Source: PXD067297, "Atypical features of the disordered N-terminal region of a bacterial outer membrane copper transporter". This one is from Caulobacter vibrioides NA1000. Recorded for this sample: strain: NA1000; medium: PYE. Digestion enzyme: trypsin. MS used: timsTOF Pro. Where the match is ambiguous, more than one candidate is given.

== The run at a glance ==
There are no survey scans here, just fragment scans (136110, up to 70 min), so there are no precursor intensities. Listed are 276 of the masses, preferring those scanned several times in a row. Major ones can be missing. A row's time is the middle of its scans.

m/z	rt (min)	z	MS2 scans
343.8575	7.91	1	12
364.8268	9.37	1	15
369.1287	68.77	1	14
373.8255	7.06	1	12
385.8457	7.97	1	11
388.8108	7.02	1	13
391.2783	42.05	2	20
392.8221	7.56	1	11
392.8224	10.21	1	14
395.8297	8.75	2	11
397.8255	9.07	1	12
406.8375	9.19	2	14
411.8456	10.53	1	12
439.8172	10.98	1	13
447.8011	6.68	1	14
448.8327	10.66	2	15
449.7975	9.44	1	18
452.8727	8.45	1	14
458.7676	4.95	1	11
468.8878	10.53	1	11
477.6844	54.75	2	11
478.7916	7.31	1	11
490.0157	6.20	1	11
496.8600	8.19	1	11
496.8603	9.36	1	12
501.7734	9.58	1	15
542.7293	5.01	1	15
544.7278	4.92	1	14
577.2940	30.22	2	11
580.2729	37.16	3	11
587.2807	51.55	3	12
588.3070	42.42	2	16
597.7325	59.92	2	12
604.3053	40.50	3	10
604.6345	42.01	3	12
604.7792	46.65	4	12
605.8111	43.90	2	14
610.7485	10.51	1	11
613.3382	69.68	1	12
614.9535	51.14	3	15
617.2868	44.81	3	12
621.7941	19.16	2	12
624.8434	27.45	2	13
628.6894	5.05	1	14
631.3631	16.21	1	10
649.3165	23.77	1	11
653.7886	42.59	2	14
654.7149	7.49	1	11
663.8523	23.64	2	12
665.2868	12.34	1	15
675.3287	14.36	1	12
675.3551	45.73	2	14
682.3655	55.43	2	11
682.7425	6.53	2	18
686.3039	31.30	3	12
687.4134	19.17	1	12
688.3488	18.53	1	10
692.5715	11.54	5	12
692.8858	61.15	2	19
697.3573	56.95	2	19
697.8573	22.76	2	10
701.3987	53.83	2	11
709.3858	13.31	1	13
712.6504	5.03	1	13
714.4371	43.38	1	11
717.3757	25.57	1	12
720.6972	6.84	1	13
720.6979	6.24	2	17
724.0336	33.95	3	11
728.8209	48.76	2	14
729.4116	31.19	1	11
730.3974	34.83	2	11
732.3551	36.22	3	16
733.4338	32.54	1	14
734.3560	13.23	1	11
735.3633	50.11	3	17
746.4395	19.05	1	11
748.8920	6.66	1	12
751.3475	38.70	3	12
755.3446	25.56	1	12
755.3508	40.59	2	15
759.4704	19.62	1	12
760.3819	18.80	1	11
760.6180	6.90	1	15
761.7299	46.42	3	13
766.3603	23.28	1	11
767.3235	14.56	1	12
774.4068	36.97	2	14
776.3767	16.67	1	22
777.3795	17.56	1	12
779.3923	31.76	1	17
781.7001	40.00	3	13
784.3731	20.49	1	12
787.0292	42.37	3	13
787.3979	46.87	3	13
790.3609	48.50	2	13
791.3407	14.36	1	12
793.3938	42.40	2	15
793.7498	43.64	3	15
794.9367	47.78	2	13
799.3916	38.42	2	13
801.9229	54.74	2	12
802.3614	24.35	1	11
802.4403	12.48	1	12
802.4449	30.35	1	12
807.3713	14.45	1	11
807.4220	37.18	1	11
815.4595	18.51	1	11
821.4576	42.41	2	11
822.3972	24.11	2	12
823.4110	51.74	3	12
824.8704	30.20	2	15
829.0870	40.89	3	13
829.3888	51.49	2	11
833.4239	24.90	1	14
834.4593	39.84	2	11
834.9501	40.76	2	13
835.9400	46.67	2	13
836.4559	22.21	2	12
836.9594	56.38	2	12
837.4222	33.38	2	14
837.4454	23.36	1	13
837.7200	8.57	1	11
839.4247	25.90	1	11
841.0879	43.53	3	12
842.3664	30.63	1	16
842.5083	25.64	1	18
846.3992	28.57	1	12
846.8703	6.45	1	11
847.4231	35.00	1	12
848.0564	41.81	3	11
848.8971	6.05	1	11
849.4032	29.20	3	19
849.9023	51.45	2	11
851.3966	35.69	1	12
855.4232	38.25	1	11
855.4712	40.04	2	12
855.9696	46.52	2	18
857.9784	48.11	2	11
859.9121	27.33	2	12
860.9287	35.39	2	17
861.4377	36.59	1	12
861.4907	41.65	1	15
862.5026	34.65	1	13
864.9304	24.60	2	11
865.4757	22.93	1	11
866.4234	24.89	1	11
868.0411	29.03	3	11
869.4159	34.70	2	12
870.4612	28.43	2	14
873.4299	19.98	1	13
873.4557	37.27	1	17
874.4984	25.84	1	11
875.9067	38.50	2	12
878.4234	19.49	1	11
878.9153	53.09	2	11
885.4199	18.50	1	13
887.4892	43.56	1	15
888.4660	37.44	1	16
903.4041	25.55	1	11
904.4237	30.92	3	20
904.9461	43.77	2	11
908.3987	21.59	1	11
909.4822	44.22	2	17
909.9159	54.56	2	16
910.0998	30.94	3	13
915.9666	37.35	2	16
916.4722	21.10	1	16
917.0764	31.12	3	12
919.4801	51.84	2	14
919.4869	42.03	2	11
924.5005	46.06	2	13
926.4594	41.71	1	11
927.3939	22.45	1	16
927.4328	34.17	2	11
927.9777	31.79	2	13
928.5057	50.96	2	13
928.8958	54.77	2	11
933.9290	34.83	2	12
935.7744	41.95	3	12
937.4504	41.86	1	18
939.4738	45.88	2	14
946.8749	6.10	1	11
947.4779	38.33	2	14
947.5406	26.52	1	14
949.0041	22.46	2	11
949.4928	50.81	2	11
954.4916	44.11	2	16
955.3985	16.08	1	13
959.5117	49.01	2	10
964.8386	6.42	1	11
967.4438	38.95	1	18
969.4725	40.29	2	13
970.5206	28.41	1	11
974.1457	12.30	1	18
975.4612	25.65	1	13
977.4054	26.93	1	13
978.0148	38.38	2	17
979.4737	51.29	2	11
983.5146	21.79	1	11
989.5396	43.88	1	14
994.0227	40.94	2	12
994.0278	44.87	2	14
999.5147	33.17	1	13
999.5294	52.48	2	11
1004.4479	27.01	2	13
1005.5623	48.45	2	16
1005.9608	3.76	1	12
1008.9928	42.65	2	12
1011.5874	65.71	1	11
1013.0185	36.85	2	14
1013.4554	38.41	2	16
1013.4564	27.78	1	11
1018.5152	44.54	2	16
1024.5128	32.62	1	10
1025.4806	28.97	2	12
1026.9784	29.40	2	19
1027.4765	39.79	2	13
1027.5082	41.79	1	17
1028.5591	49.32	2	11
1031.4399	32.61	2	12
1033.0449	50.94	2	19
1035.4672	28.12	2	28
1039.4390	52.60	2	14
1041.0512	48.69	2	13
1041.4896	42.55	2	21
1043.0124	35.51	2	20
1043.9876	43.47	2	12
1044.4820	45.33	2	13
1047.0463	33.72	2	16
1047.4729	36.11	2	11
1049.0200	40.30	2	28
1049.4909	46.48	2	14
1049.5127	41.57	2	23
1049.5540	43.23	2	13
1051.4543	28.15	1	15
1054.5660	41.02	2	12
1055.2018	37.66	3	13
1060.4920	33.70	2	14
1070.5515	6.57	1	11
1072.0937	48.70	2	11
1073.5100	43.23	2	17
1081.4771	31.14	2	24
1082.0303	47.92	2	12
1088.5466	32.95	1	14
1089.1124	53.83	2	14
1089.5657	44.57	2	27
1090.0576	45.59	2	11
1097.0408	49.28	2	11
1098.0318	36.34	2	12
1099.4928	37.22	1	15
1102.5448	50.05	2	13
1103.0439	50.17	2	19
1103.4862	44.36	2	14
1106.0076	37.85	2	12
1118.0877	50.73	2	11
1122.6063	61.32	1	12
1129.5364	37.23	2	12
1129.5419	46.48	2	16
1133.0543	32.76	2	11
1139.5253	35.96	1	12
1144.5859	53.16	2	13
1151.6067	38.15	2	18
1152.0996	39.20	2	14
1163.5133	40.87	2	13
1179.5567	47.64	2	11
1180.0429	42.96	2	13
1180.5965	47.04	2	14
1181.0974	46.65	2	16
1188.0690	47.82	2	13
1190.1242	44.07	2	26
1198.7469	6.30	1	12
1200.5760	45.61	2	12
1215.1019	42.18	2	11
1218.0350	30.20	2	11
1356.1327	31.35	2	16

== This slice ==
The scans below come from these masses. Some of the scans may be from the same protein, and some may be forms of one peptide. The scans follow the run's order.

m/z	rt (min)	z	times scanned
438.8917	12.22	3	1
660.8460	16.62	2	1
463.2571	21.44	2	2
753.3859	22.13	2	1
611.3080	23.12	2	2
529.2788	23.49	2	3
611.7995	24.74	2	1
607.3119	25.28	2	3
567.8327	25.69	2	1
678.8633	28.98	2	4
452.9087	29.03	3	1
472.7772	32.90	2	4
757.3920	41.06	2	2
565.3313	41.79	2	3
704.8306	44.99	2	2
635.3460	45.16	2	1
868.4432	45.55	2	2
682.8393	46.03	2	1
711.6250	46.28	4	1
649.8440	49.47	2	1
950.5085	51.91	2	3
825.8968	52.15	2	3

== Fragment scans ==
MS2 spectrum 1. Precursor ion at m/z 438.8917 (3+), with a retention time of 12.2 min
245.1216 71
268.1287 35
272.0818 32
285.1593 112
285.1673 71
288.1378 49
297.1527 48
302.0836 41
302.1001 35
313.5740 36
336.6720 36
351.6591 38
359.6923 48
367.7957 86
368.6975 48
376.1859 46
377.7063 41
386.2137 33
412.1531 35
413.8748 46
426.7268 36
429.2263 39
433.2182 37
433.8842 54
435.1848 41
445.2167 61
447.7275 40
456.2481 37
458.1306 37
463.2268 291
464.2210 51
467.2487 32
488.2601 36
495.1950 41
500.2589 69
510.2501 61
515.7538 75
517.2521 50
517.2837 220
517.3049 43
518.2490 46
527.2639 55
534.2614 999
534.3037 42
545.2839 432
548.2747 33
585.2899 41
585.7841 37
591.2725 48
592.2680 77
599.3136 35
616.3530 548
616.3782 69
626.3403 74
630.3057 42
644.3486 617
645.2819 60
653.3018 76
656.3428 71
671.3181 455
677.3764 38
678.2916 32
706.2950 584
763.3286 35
What each peak is: 245.1216 y2-NH3, 285.1673 b2, 426.7268 b7 2+, 433.2182 parent-NH3 3+, 445.2167 y4-H2O, 463.2268 y4, 515.7538 y9 2+, 517.2837 a4, 527.2639 b9 2+, 534.2614 y5, 545.2839 b4, 585.2899 y10-NH3 2+, 616.3530 a5, 626.3403 b5-H2O, 644.3486 b5, 653.3018 y6-H2O, 671.3181 y6
Best hit: QRPYVHASNSR, near certain
Protein: Uncharacterized protein CC_0911 (CC_0911, P33976)

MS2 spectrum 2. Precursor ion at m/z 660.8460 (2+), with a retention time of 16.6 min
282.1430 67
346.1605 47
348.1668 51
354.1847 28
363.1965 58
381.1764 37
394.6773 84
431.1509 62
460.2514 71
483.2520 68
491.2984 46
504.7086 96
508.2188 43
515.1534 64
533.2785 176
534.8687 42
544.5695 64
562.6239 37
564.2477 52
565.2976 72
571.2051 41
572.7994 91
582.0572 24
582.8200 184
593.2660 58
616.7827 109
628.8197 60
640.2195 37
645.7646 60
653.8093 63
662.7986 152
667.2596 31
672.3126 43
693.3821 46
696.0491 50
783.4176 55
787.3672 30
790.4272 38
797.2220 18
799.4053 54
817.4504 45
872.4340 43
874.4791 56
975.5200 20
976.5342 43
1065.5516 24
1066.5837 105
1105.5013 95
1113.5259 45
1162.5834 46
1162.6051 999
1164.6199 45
What each peak is: 282.1430 internal SPP, 346.1605 y3, 491.2984 internal PPPAK, 533.2785 y11 2+, 572.7994 y12-H2O 2+, 672.3126 y7, 817.4504 b9, 975.5200 b11, 1065.5516 y11, 1162.6051 y12
Best hit: ASPPPAKPASAPTE, toss-up
Protein: Uncharacterized protein CC_0911 (CC_0911, P33976), if the peptide is right

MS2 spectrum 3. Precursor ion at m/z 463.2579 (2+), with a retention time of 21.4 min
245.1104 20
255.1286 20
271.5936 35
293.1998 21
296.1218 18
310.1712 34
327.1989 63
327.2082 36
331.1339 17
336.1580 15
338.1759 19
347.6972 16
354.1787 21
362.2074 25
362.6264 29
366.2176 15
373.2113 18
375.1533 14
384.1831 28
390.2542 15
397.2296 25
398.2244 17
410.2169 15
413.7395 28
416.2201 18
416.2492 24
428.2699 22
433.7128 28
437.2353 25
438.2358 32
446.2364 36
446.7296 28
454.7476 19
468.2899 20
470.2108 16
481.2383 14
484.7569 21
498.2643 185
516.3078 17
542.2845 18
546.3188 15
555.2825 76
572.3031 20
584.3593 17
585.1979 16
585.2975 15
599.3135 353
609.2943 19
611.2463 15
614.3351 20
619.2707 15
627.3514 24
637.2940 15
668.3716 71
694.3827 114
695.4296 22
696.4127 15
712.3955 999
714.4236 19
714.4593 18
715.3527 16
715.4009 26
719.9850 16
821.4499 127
What each peak is: 245.1104 y2, 310.1712 b3-NH3, 327.1989 b3, 347.6972 y6-H2O 2+, 384.1831 y3-NH3, 397.2296 y7-H2O 2+, 454.7476 parent-NH3 2+, 468.2899 internal LTPR, 481.2383 y4-NH3, 498.2643 y4, 599.3135 y5, 694.3827 y6-H2O, 712.3955 y6
Best hit: NVLTPRPE, very likely
Protein: Release factor glutamine methyltransferase (prmC, Q9A9T7)

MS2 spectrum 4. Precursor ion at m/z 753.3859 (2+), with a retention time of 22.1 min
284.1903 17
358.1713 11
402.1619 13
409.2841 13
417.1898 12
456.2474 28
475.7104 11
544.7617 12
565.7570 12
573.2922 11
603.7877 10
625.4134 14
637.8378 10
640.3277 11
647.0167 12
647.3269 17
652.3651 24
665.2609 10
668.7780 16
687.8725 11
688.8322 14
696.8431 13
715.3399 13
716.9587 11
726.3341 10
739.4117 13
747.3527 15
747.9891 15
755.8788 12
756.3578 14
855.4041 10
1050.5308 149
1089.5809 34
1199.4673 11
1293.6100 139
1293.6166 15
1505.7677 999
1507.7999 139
What each peak is: 417.1898 y4, 456.2474 b5, 573.2922 y5, 652.3651 b7, 696.8431 y14 2+, 739.4117 b8, 1050.5308 y10, 1089.5809 b11, 1293.6166 y13, 1505.7677 parent
Best hit: LVAGDPVSGHRPSVD, near certain
Protein: Protein-glutamate methylesterase/protein-glutamine glutaminase 1 (cheB1, O87717)

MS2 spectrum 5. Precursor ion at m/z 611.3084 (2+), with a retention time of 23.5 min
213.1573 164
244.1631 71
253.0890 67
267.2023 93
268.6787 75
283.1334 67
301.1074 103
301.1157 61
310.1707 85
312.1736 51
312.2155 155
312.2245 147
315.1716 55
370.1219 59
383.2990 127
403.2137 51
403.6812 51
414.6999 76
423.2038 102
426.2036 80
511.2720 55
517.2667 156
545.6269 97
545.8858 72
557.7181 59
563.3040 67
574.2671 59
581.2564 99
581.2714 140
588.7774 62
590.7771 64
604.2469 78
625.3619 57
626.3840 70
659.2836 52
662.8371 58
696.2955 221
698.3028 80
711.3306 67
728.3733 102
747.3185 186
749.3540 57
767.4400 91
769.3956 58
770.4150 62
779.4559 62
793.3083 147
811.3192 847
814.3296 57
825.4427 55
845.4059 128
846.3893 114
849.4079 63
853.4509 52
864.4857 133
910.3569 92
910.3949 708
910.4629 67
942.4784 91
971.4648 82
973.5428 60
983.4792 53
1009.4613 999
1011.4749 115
What each peak is: 213.1573 b2, 312.2245 b3, 423.2038 y3, 581.2714 y5, 696.2955 y6, 728.3733 b7, 747.3185 y7-CH4SO, 793.3083 y7-H2O, 811.3192 y7, 846.3893 y8-CH4SO, 910.3949 y8, 1009.4613 y9
Best hit: VLVVDDSATM(ox)R, near certain
Protein: Protein-glutamate methylesterase/protein-glutamine glutaminase 1 (cheB1, O87717)

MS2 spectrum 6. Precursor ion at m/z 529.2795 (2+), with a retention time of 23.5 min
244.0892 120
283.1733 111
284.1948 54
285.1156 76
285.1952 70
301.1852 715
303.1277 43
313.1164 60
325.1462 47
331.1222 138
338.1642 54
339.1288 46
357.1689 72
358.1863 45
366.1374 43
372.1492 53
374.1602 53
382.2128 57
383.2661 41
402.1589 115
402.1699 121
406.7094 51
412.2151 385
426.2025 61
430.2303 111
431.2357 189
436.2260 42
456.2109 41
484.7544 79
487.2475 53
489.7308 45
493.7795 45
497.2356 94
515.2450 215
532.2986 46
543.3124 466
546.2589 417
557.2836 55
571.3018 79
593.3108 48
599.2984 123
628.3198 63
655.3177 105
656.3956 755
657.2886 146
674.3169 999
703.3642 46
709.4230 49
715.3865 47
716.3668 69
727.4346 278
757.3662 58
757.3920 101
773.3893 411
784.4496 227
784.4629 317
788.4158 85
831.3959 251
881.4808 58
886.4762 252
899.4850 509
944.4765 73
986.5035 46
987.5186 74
What each peak is: 283.1733 y3-H2O, 301.1852 y3, 303.1277 a4, 313.1164 b4-H2O, 331.1222 b4, 402.1589 b5, 412.2151 y4-H2O, 430.2303 y4, 484.7544 y10-H2O 2+, 487.2475 a6, 497.2356 b6-H2O, 515.2450 b6, 543.3124 y5, 628.3198 b7, 656.3956 y6, 709.4230 y7-H2O, 727.4346 y7, 757.3662 b8, 784.4629 y8, 881.4808 y9-H2O, 899.4850 y9, 986.5035 y10
Best hit: ASDGALLEPGK, near certain
Protein: Protein-glutamate methylesterase/protein-glutamine glutaminase 1 (cheB1, O87717)

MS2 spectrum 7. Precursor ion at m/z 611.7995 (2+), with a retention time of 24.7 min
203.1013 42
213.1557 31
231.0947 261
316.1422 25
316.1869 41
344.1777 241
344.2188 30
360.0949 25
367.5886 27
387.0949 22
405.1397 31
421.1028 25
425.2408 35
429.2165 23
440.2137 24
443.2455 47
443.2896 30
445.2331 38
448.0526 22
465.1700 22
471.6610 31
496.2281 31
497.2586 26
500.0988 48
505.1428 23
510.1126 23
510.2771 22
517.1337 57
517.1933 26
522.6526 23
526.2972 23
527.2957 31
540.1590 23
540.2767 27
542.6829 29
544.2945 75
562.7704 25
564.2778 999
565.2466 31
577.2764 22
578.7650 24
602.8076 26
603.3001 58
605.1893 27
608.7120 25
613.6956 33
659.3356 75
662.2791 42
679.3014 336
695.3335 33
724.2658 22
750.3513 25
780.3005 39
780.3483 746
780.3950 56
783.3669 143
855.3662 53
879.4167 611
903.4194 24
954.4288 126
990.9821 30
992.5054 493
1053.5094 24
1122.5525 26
What each peak is: 203.1013 a2, 231.0947 b2, 316.1869 a3, 344.1777 b3, 425.2408 b4-H2O, 440.2137 y7 2+, 443.2455 b4, 526.2972 b5-H2O, 544.2945 b5, 564.2778 y4, 602.8076 parent-H2O 2+, 659.3356 b6, 662.2791 y5-NH3, 679.3014 y5, 780.3483 y6, 879.4167 y7, 992.5054 y8
Best hit: TEIVTDPYRE, near certain
Protein: Release factor glutamine methyltransferase (prmC, Q9A9T7)

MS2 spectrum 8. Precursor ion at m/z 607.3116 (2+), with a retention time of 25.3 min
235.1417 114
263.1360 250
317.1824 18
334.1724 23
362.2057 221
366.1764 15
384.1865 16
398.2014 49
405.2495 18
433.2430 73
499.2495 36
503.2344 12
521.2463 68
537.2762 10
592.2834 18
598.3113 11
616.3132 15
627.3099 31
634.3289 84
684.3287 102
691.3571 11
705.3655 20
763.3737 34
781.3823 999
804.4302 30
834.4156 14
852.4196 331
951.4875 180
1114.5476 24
What each peak is: 235.1417 a2, 263.1360 b2, 334.1724 internal YVA, 362.2057 b3, 384.1865 internal PGGAT, 398.2014 y3, 405.2495 a4, 433.2430 b4, 499.2495 y4, 521.2463 internal PGGATH, 598.3113 parent-H2O 2+, 627.3099 y6, 684.3287 y7, 763.3737 y8-H2O, 781.3823 y8, 834.4156 y9-H2O, 852.4196 y9, 951.4875 y10, 1114.5476 y11
Best hit: VYVAPGGATHLE, near certain
Protein: Protein-glutamate methylesterase/protein-glutamine glutaminase 1 (cheB1, O87717)

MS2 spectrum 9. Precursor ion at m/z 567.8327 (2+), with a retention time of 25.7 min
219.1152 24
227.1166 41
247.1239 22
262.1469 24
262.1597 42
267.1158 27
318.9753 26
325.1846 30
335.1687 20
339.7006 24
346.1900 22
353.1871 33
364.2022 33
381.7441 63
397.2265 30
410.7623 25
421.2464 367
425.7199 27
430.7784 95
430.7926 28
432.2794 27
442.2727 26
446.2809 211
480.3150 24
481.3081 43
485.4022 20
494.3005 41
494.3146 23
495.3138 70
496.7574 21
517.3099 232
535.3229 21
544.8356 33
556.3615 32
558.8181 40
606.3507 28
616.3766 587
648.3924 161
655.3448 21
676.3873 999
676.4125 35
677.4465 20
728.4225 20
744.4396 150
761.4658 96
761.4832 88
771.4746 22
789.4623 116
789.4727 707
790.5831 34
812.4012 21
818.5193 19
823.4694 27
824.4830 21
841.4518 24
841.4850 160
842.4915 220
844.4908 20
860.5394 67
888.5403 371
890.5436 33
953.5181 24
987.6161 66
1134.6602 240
What each peak is: 247.1239 y2, 442.2727 b4, 494.3146 b9 2+, 648.3924 a6, 676.3873 b6, 771.4746 b7-H2O, 789.4727 b7, 860.5394 a8, 888.5403 b8, 987.6161 b9, 1134.6602 parent
Best hit: ATLRPHIVVE, very likely
Protein: General stress protein 17O (CCNA_00990, A0A0H3C729)

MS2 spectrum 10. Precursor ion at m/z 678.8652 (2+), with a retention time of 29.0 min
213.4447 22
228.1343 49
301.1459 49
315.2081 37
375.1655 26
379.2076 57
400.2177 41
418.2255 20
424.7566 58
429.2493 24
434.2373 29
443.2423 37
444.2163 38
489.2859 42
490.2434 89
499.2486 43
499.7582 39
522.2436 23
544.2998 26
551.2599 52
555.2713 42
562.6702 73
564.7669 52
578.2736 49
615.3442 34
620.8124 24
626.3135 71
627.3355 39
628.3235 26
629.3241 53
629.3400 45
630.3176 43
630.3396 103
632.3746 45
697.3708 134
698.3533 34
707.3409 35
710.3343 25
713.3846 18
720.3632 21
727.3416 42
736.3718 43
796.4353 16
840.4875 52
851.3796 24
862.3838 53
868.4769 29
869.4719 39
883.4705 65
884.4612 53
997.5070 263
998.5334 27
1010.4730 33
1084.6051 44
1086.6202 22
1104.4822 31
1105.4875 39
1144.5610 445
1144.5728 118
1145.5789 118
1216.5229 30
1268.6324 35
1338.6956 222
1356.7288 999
What each peak is: 228.1343 internal AVG, 301.1459 y3-H2O, 379.2076 internal VAHA, 400.2177 y4-H2O, 418.2255 y4, 490.2434 y10-H2O 2+, 499.2486 y10 2+, 620.8124 y12-NH3 2+, 626.3135 y6, 629.3400 y12 2+, 697.3708 y7, 713.3846 b7-H2O, 796.4353 y8, 868.4769 b8, 883.4705 y9, 997.5070 y10, 1144.5728 y11, 1145.5789 y11 isotope, 1356.7288 parent
Best hit: VLFNSVAHAVGDK, near certain
Protein: Protein-glutamate methylesterase/protein-glutamine glutaminase 1 (cheB1, O87717)

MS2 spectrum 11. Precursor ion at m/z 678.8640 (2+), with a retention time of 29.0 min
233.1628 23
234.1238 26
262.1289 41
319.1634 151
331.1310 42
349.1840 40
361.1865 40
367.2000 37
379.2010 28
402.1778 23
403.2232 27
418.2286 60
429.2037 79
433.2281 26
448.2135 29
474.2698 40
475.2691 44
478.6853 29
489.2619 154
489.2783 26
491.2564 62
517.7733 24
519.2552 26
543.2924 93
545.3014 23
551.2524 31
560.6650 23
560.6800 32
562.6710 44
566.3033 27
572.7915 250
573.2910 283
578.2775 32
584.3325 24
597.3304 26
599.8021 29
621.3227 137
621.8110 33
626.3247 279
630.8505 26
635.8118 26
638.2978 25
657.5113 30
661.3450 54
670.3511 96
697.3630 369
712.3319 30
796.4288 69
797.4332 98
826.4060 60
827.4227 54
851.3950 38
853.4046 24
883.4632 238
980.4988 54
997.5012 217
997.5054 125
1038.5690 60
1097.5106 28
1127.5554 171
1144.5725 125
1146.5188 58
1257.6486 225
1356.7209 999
Same precursor as scan 10 and at about the same time. Shared peaks include that scan's y4, y6, y7, y8, y9, y10 and y11.
What each peak is: 319.1634 y3, 349.1840 y7 2+, 418.2286 y4, 433.2281 y9-H2O 2+, 474.2698 b4, 489.2619 y5, 543.2924 b5-H2O, 572.7915 y11 2+, 573.2910 y11 2+ isotope, 626.3247 y6, 670.3511 parent-NH3 2+, 697.3630 y7, 796.4288 y8, 883.4632 y9, 997.5054 y10, 1038.5690 b10, 1127.5554 y11-NH3, 1144.5725 y11, 1257.6486 y12, 1356.7209 parent
Best hit: VLFNSVAHAVGDK, near certain
Protein: Protein-glutamate methylesterase/protein-glutamine glutaminase 1 (cheB1, O87717)

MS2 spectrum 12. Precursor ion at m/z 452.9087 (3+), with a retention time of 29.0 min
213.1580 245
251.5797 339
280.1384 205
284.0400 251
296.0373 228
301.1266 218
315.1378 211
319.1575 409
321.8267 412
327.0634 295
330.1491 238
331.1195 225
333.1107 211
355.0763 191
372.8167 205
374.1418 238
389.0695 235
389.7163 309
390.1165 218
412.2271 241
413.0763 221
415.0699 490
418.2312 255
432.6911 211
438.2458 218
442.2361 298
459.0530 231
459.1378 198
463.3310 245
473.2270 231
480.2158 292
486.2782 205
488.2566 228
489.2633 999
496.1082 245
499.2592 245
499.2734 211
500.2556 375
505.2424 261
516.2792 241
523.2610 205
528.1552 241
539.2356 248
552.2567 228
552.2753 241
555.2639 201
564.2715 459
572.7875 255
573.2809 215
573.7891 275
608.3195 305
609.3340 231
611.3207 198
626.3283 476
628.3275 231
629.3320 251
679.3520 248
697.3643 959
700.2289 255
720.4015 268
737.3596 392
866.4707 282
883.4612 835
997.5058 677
Same neutral mass as scan 11, in a different charge state and at about the same time. The peaks in common include scan 11's y3, y4, y5, y6, y7, y9, y10 and y11 2+.
What each peak is: 213.1580 b2, 280.1384 internal AHA, 319.1575 y3, 389.7163 y8-H2O 2+, 418.2312 y4, 442.2361 y9 2+, 489.2633 y5, 499.2592 y10 2+, 564.2715 y11-NH3 2+, 572.7875 y11 2+, 608.3195 y6-H2O, 626.3283 y6, 629.3320 y12 2+, 679.3520 y7-H2O, 697.3643 y7, 883.4612 y9, 997.5058 y10
Best hit: VLFNSVAHAVGDK, very likely
Protein: Protein-glutamate methylesterase/protein-glutamine glutaminase 1 (cheB1, O87717)

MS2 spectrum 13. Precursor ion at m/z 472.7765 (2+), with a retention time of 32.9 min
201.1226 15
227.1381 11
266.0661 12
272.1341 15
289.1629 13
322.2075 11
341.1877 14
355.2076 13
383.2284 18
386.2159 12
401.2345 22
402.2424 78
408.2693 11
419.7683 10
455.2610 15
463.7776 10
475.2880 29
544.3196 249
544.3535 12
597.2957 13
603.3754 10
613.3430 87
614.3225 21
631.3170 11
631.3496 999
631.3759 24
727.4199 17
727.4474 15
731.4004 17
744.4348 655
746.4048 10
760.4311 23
What each peak is: 201.1226 b2, 272.1341 y2-NH3, 289.1629 y2, 383.2284 b4-H2O, 401.2345 b4, 402.2424 y3, 463.7776 parent-H2O 2+, 544.3196 y5, 613.3430 y6-H2O, 614.3225 y6-NH3, 631.3496 y6, 727.4199 y7-NH3, 744.4348 y7
Best hit: SLISAALNR, near certain
Protein: Protein-glutamate methylesterase/protein-glutamine glutaminase 1 (cheB1, O87717)

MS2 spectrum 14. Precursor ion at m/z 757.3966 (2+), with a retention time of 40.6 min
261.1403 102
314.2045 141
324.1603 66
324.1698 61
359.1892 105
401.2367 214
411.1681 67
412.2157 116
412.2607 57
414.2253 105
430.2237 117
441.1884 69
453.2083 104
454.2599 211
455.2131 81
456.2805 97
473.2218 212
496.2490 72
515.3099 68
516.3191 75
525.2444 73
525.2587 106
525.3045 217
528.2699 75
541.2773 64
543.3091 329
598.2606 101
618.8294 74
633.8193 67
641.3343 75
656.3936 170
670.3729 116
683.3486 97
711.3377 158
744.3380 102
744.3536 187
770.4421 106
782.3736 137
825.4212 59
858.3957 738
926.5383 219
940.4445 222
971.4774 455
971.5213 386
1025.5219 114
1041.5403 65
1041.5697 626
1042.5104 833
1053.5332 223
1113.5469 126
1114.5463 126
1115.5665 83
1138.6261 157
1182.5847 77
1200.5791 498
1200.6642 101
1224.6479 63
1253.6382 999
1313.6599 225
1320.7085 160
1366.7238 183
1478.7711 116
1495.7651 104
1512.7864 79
Against scan 13, the neutral mass is about 569.24 Da heavier. The peaks in common include scan 13's b4. Moved by the same mass: that scan's y2 to 858.3957 (y7 here), y3 to 971.4774 (y8 here), y5 to 1113.5469 (y10 here), y6 to 1200.5791 (y11 here), y7 to 1313.6599 (y12 here).
What each peak is: 261.1403 y2, 314.2045 b3, 401.2367 b4, 454.2599 b5-H2O, 455.2131 y4-H2O, 473.2218 y4, 525.3045 b6-H2O, 543.3091 b6, 656.3936 b7, 744.3536 y6, 770.4421 b8, 858.3957 y7, 926.5383 b9, 971.4774 y8, 1041.5697 b10, 1042.5104 y9, 1113.5469 y10, 1114.5463 y10 isotope, 1138.6261 b11, 1182.5847 y11-H2O, 1200.5791 y11, 1253.6382 b12, 1313.6599 y12, 1366.7238 b13
Best hit: SLISAALNRDPDIE, near certain
Protein: Protein-glutamate methylesterase/protein-glutamine glutaminase 1 (cheB1, O87717)

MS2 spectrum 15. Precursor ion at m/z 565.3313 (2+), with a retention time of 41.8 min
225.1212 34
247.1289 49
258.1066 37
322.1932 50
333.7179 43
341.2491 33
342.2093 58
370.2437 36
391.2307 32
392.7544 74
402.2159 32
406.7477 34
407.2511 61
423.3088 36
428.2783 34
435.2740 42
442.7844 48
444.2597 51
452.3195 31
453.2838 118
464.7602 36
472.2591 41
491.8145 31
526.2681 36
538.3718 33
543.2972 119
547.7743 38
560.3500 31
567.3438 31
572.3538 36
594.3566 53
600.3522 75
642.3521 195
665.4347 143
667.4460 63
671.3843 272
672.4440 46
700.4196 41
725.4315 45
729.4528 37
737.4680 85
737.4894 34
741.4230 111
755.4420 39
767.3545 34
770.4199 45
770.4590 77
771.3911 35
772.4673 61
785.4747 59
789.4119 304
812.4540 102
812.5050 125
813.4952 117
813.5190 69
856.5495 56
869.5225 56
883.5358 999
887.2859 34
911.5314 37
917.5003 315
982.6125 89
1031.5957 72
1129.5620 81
What each peak is: 247.1289 y2, 341.2491 b3, 406.7477 b8 2+, 491.8145 b10 2+, 665.4347 b7, 771.3911 y8-H2O, 789.4119 y8, 812.5050 b8, 883.5358 b9, 917.5003 y9, 982.6125 b10
Best hit: VLKPGGLFAVE, near certain
Protein: Release factor glutamine methyltransferase (prmC, Q9A9T7)

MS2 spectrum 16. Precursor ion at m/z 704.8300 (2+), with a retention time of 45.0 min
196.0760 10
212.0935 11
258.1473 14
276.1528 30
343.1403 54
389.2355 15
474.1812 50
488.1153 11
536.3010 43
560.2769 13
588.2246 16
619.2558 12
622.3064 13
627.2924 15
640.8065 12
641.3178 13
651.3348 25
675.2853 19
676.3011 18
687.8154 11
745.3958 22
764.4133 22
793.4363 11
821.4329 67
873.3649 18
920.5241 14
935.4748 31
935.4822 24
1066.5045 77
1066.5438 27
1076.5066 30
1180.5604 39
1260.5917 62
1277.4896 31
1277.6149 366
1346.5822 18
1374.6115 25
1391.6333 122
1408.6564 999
What each peak is: 258.1473 y2-H2O, 276.1528 y2, 343.1403 b3, 389.2355 y3, 474.1812 b4, 536.3010 y4, 588.2246 b5, 627.2924 internal PNMNGI, 651.3348 y5, 764.4133 y6, 821.4329 y7, 873.3649 b8, 935.4822 y8, 1066.5045 y9, 1180.5604 y10, 1260.5917 y11-NH3, 1277.6149 y11, 1408.6564 parent
Best hit: MPNMNGIDFLEK, near certain
Protein: Protein-glutamate methylesterase/protein-glutamine glutaminase 1 (cheB1, O87717)

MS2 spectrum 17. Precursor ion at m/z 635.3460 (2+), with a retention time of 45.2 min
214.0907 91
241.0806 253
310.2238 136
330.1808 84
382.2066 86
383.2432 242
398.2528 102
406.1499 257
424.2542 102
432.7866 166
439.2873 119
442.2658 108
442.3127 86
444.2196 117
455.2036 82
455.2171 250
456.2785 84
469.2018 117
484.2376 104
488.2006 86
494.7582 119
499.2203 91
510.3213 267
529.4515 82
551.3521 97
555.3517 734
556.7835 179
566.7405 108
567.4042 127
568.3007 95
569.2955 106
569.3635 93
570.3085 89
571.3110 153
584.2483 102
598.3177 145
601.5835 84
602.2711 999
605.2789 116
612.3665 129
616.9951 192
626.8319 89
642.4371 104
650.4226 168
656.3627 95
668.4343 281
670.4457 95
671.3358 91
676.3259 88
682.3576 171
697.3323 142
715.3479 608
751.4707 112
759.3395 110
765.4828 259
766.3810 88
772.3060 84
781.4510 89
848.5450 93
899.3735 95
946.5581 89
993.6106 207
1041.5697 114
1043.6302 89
What each peak is: 406.1499 y3, 455.2171 internal PVEE, 456.2785 b5, 555.3517 b6, 584.2483 y5-H2O, 602.2711 y5, 626.8319 parent-NH3 2+, 650.4226 b7-H2O, 668.4343 b7, 697.3323 y6-H2O, 715.3479 y6, 765.4828 b8, 993.6106 b10
Best hit: LIGTAVLPVEEE, near certain
Protein: Uncharacterized protein CC_0911 (CC_0911, P33976)

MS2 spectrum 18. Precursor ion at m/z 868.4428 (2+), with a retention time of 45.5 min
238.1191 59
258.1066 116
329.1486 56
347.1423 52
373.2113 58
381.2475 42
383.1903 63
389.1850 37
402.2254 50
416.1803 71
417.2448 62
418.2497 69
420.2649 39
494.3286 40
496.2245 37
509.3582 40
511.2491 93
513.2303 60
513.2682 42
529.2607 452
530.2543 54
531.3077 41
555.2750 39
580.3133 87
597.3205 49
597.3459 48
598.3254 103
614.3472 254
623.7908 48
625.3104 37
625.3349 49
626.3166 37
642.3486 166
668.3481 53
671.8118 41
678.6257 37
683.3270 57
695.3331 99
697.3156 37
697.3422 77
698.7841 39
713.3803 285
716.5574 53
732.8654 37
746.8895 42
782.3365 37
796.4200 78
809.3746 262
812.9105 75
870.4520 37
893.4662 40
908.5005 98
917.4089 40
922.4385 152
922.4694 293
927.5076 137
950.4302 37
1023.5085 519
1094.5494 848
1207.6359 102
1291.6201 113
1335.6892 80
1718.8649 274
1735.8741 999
What each peak is: 258.1066 internal EQ, 383.1903 b4-H2O, 416.1803 internal SAEQ, 417.2448 y3, 511.2491 b5-H2O, 529.2607 b5, 580.3133 y4, 614.3472 a6, 625.3104 b6-NH3, 642.3486 b6, 668.3481 y11 2+, 695.3331 y5, 713.3803 b7, 732.8654 y12 2+, 796.4200 b8-H2O, 809.3746 y6, 922.4694 y7, 927.5076 b9, 1023.5085 y8, 1094.5494 y9, 1207.6359 y10, 1335.6892 y11, 1735.8741 parent
Best hit: LSAEQIATLNDYLER, near certain
Protein: Release factor glutamine methyltransferase (prmC, Q9A9T7)

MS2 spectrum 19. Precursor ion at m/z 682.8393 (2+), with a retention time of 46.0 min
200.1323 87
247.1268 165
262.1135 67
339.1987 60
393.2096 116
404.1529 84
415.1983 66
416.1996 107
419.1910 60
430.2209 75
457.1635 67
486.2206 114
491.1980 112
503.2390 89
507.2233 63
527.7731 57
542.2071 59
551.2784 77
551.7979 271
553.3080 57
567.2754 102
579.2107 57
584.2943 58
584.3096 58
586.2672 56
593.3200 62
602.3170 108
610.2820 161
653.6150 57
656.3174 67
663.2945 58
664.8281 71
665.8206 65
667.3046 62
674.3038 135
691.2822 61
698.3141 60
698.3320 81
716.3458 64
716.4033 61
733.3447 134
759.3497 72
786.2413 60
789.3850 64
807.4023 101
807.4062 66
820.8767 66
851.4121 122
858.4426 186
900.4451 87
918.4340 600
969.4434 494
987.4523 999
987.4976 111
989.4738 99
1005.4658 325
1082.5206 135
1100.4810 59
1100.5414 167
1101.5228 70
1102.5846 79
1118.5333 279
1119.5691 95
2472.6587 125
What each peak is: 247.1268 y2, 419.1910 internal LSSM, 584.3096 b6-H2O, 602.3170 b6, 733.3447 b7, 918.4340 b9, 987.4523 b10-H2O, 1005.4658 b10, 1100.5414 b11-H2O, 1101.5228 b11-NH3, 1118.5333 b11
Best hit: QVSLSSMGQSILD, very likely
Protein: Protein-glutamate methylesterase/protein-glutamine glutaminase 1 (cheB1, O87717)

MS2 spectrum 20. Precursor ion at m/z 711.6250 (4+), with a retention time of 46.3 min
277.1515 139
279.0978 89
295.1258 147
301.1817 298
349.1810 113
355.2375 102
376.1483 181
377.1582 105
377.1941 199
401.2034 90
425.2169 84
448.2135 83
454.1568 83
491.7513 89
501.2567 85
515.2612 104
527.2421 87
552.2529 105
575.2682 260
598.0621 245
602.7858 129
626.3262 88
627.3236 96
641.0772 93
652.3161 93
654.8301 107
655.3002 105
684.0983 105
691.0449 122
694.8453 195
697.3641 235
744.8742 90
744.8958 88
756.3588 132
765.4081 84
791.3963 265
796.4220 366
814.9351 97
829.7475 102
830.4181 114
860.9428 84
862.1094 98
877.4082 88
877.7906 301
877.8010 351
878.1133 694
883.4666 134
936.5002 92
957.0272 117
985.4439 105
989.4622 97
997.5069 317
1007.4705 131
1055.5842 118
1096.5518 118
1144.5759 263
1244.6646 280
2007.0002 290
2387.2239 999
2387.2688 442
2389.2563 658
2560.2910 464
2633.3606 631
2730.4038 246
Compared with scan 10, this peptide measures about 1486.76 Da heavier. The peaks in common include that scan's y6, y7, y9, y10 and y11.
What each peak is: 401.2034 y4-NH3, 626.3262 y6, 697.3641 y7, 796.4220 b9, 883.4666 y9, 997.5069 y10, 1144.5759 y11, 2560.2910 y25, 2730.4038 y27
Best hit: LVAGDPVSGHRPSVDVLFNSVAHAVGDK, very likely
Protein: Protein-glutamate methylesterase/protein-glutamine glutaminase 1 (cheB1, O87717)

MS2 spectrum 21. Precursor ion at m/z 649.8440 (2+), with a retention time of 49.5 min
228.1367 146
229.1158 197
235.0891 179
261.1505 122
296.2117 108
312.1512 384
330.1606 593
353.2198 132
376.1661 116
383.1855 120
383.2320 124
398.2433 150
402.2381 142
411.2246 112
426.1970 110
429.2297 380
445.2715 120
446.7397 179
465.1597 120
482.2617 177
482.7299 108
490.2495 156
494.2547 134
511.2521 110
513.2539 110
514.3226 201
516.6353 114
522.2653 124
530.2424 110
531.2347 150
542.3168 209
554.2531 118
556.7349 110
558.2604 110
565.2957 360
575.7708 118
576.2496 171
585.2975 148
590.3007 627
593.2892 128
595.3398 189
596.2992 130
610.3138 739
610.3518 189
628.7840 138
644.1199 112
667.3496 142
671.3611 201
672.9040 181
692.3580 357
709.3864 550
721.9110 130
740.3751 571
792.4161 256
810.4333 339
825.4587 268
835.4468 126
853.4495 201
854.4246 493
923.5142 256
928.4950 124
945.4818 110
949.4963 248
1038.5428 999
What each peak is: 376.1661 y3, 411.2246 internal PDVV, 426.1970 internal NPDV, 429.2297 internal VTLD, 511.2521 b5, 590.3007 y5, 593.2892 b6-NH3, 610.3138 b6, 671.3611 y6-H2O, 692.3580 b7-NH3, 709.3864 b7, 792.4161 b8-H2O, 810.4333 b8, 923.5142 b9, 1038.5428 b10
Best hit: ALNPDVVTLDIE, near certain
Protein: Protein-glutamate methylesterase/protein-glutamine glutaminase 1 (cheB1, O87717)

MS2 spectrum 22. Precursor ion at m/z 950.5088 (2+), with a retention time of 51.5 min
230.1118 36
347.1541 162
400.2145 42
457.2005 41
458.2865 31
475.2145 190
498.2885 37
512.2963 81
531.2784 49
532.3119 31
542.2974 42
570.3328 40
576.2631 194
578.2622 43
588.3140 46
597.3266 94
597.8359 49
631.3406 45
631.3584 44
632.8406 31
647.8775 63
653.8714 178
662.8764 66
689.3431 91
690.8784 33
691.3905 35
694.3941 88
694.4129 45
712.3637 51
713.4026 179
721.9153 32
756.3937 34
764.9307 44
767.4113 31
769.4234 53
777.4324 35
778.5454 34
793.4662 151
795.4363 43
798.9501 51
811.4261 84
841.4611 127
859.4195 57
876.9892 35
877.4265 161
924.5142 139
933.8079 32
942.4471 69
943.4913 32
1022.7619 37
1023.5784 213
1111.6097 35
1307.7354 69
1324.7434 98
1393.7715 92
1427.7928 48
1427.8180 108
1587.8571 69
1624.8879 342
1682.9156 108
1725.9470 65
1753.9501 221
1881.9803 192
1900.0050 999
What each peak is: 230.1118 internal TQ, 347.1541 y4, 457.2005 y5-H2O, 475.2145 y5, 498.2885 b4, 512.2963 b9 2+, 576.2631 y6, 597.3266 b11-H2O 2+, 653.8714 b12-H2O 2+, 662.8764 b12 2+, 689.3431 y7, 694.4129 b6, 713.4026 b13 2+, 777.4324 b14 2+, 793.4662 b7, 841.4611 b16 2+, 859.4195 y9-H2O, 876.9892 b17 2+, 877.4265 y9, 924.5142 b8, 1023.5784 b9, 1307.7354 b12-NH3, 1324.7434 b12, 1624.8879 b15, 1900.0050 parent
Best hit: LRPMPVVMVSTLTQAGAE, near certain
Protein: Protein-glutamate methylesterase/protein-glutamine glutaminase 1 (cheB1, O87717)

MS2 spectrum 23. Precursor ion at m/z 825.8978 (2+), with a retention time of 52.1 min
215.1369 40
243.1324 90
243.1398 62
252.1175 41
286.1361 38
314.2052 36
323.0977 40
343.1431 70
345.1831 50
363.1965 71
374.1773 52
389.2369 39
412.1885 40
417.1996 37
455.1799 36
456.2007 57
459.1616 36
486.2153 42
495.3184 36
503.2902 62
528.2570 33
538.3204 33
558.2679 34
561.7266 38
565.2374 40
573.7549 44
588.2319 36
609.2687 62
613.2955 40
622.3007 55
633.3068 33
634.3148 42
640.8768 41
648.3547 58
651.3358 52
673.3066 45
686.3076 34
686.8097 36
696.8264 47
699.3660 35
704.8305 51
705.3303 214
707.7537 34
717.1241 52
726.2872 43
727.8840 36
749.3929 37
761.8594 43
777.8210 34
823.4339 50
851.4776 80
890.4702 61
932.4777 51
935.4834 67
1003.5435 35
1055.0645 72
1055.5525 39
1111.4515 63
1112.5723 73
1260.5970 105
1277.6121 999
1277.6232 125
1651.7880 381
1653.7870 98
Relative to scan 16, the neutral mass is about 242.14 Da heavier. The peaks in common include that scan's y3, y5, y8 and y11.
What each peak is: 215.1369 a2, 243.1324 b2, 374.1773 b3, 389.2369 y3, 634.3148 y5-NH3, 651.3358 y5, 704.8305 y12 2+, 935.4834 y8, 1260.5970 y11-NH3, 1277.6232 y11
Best hit: IEMPNMNGIDFLEK, likely
Protein: Protein-glutamate methylesterase/protein-glutamine glutaminase 1 (cheB1, O87717), if the peptide is right

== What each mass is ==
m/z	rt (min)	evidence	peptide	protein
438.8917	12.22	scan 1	QRPYVHASNSR	CC_0911
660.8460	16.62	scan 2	ASPPPAKPASAPTE (uncertain)	CC_0911, if the peptide is right
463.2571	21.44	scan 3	NVLTPRPE	prmC
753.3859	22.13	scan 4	LVAGDPVSGHRPSVD	cheB1
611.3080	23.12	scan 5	VLVVDDSATM(ox)R	cheB1
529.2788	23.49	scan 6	ASDGALLEPGK	cheB1
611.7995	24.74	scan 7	TEIVTDPYRE	prmC
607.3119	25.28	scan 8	VYVAPGGATHLE	cheB1
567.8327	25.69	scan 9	ATLRPHIVVE	General stress protein 17O (A0A0H3C729)
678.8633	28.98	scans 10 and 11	VLFNSVAHAVGDK	cheB1
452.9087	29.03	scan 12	VLFNSVAHAVGDK	cheB1
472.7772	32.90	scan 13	SLISAALNR	cheB1
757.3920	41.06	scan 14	SLISAALNRDPDIE	cheB1
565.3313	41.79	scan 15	VLKPGGLFAVE	prmC
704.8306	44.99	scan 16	MPNMNGIDFLEK	cheB1
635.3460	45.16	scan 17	LIGTAVLPVEEE	CC_0911
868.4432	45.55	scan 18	LSAEQIATLNDYLER	prmC
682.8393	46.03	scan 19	QVSLSSMGQSILD	cheB1
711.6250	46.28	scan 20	LVAGDPVSGHRPSVDVLFNSVAHAVGDK	cheB1
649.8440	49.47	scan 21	ALNPDVVTLDIE	cheB1
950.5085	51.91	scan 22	LRPMPVVMVSTLTQAGAE	cheB1
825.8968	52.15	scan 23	IEMPNMNGIDFLEK (uncertain)	cheB1, if the peptide is right

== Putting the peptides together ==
- Scans 1 and 17: 2 peptides of Uncharacterized protein CC_0911 (CC_0911, P33976). These scans cover residues 323-345 of its 493 residues. Scan 2 may belong here too.
- Scans 3, 7, 15 and 18: 4 peptides of Release factor glutamine methyltransferase (prmC, Q9A9T7). These scans cover residues 41-65, 91-98 and 234-244 of its 289 residues.
- Scans 4, 5, 6, 8, 10, 11, 12, 13, 14, 16, 19, 20, 21 and 22: 12 peptides of Protein-glutamate methylesterase/protein-glutamine glutaminase 1 (cheB1, O87717). These scans cover residues 6-30, 47-70, 74-91, 213-235, 246-273 and 326-338 of its 344 residues. Scan 23 may belong here too.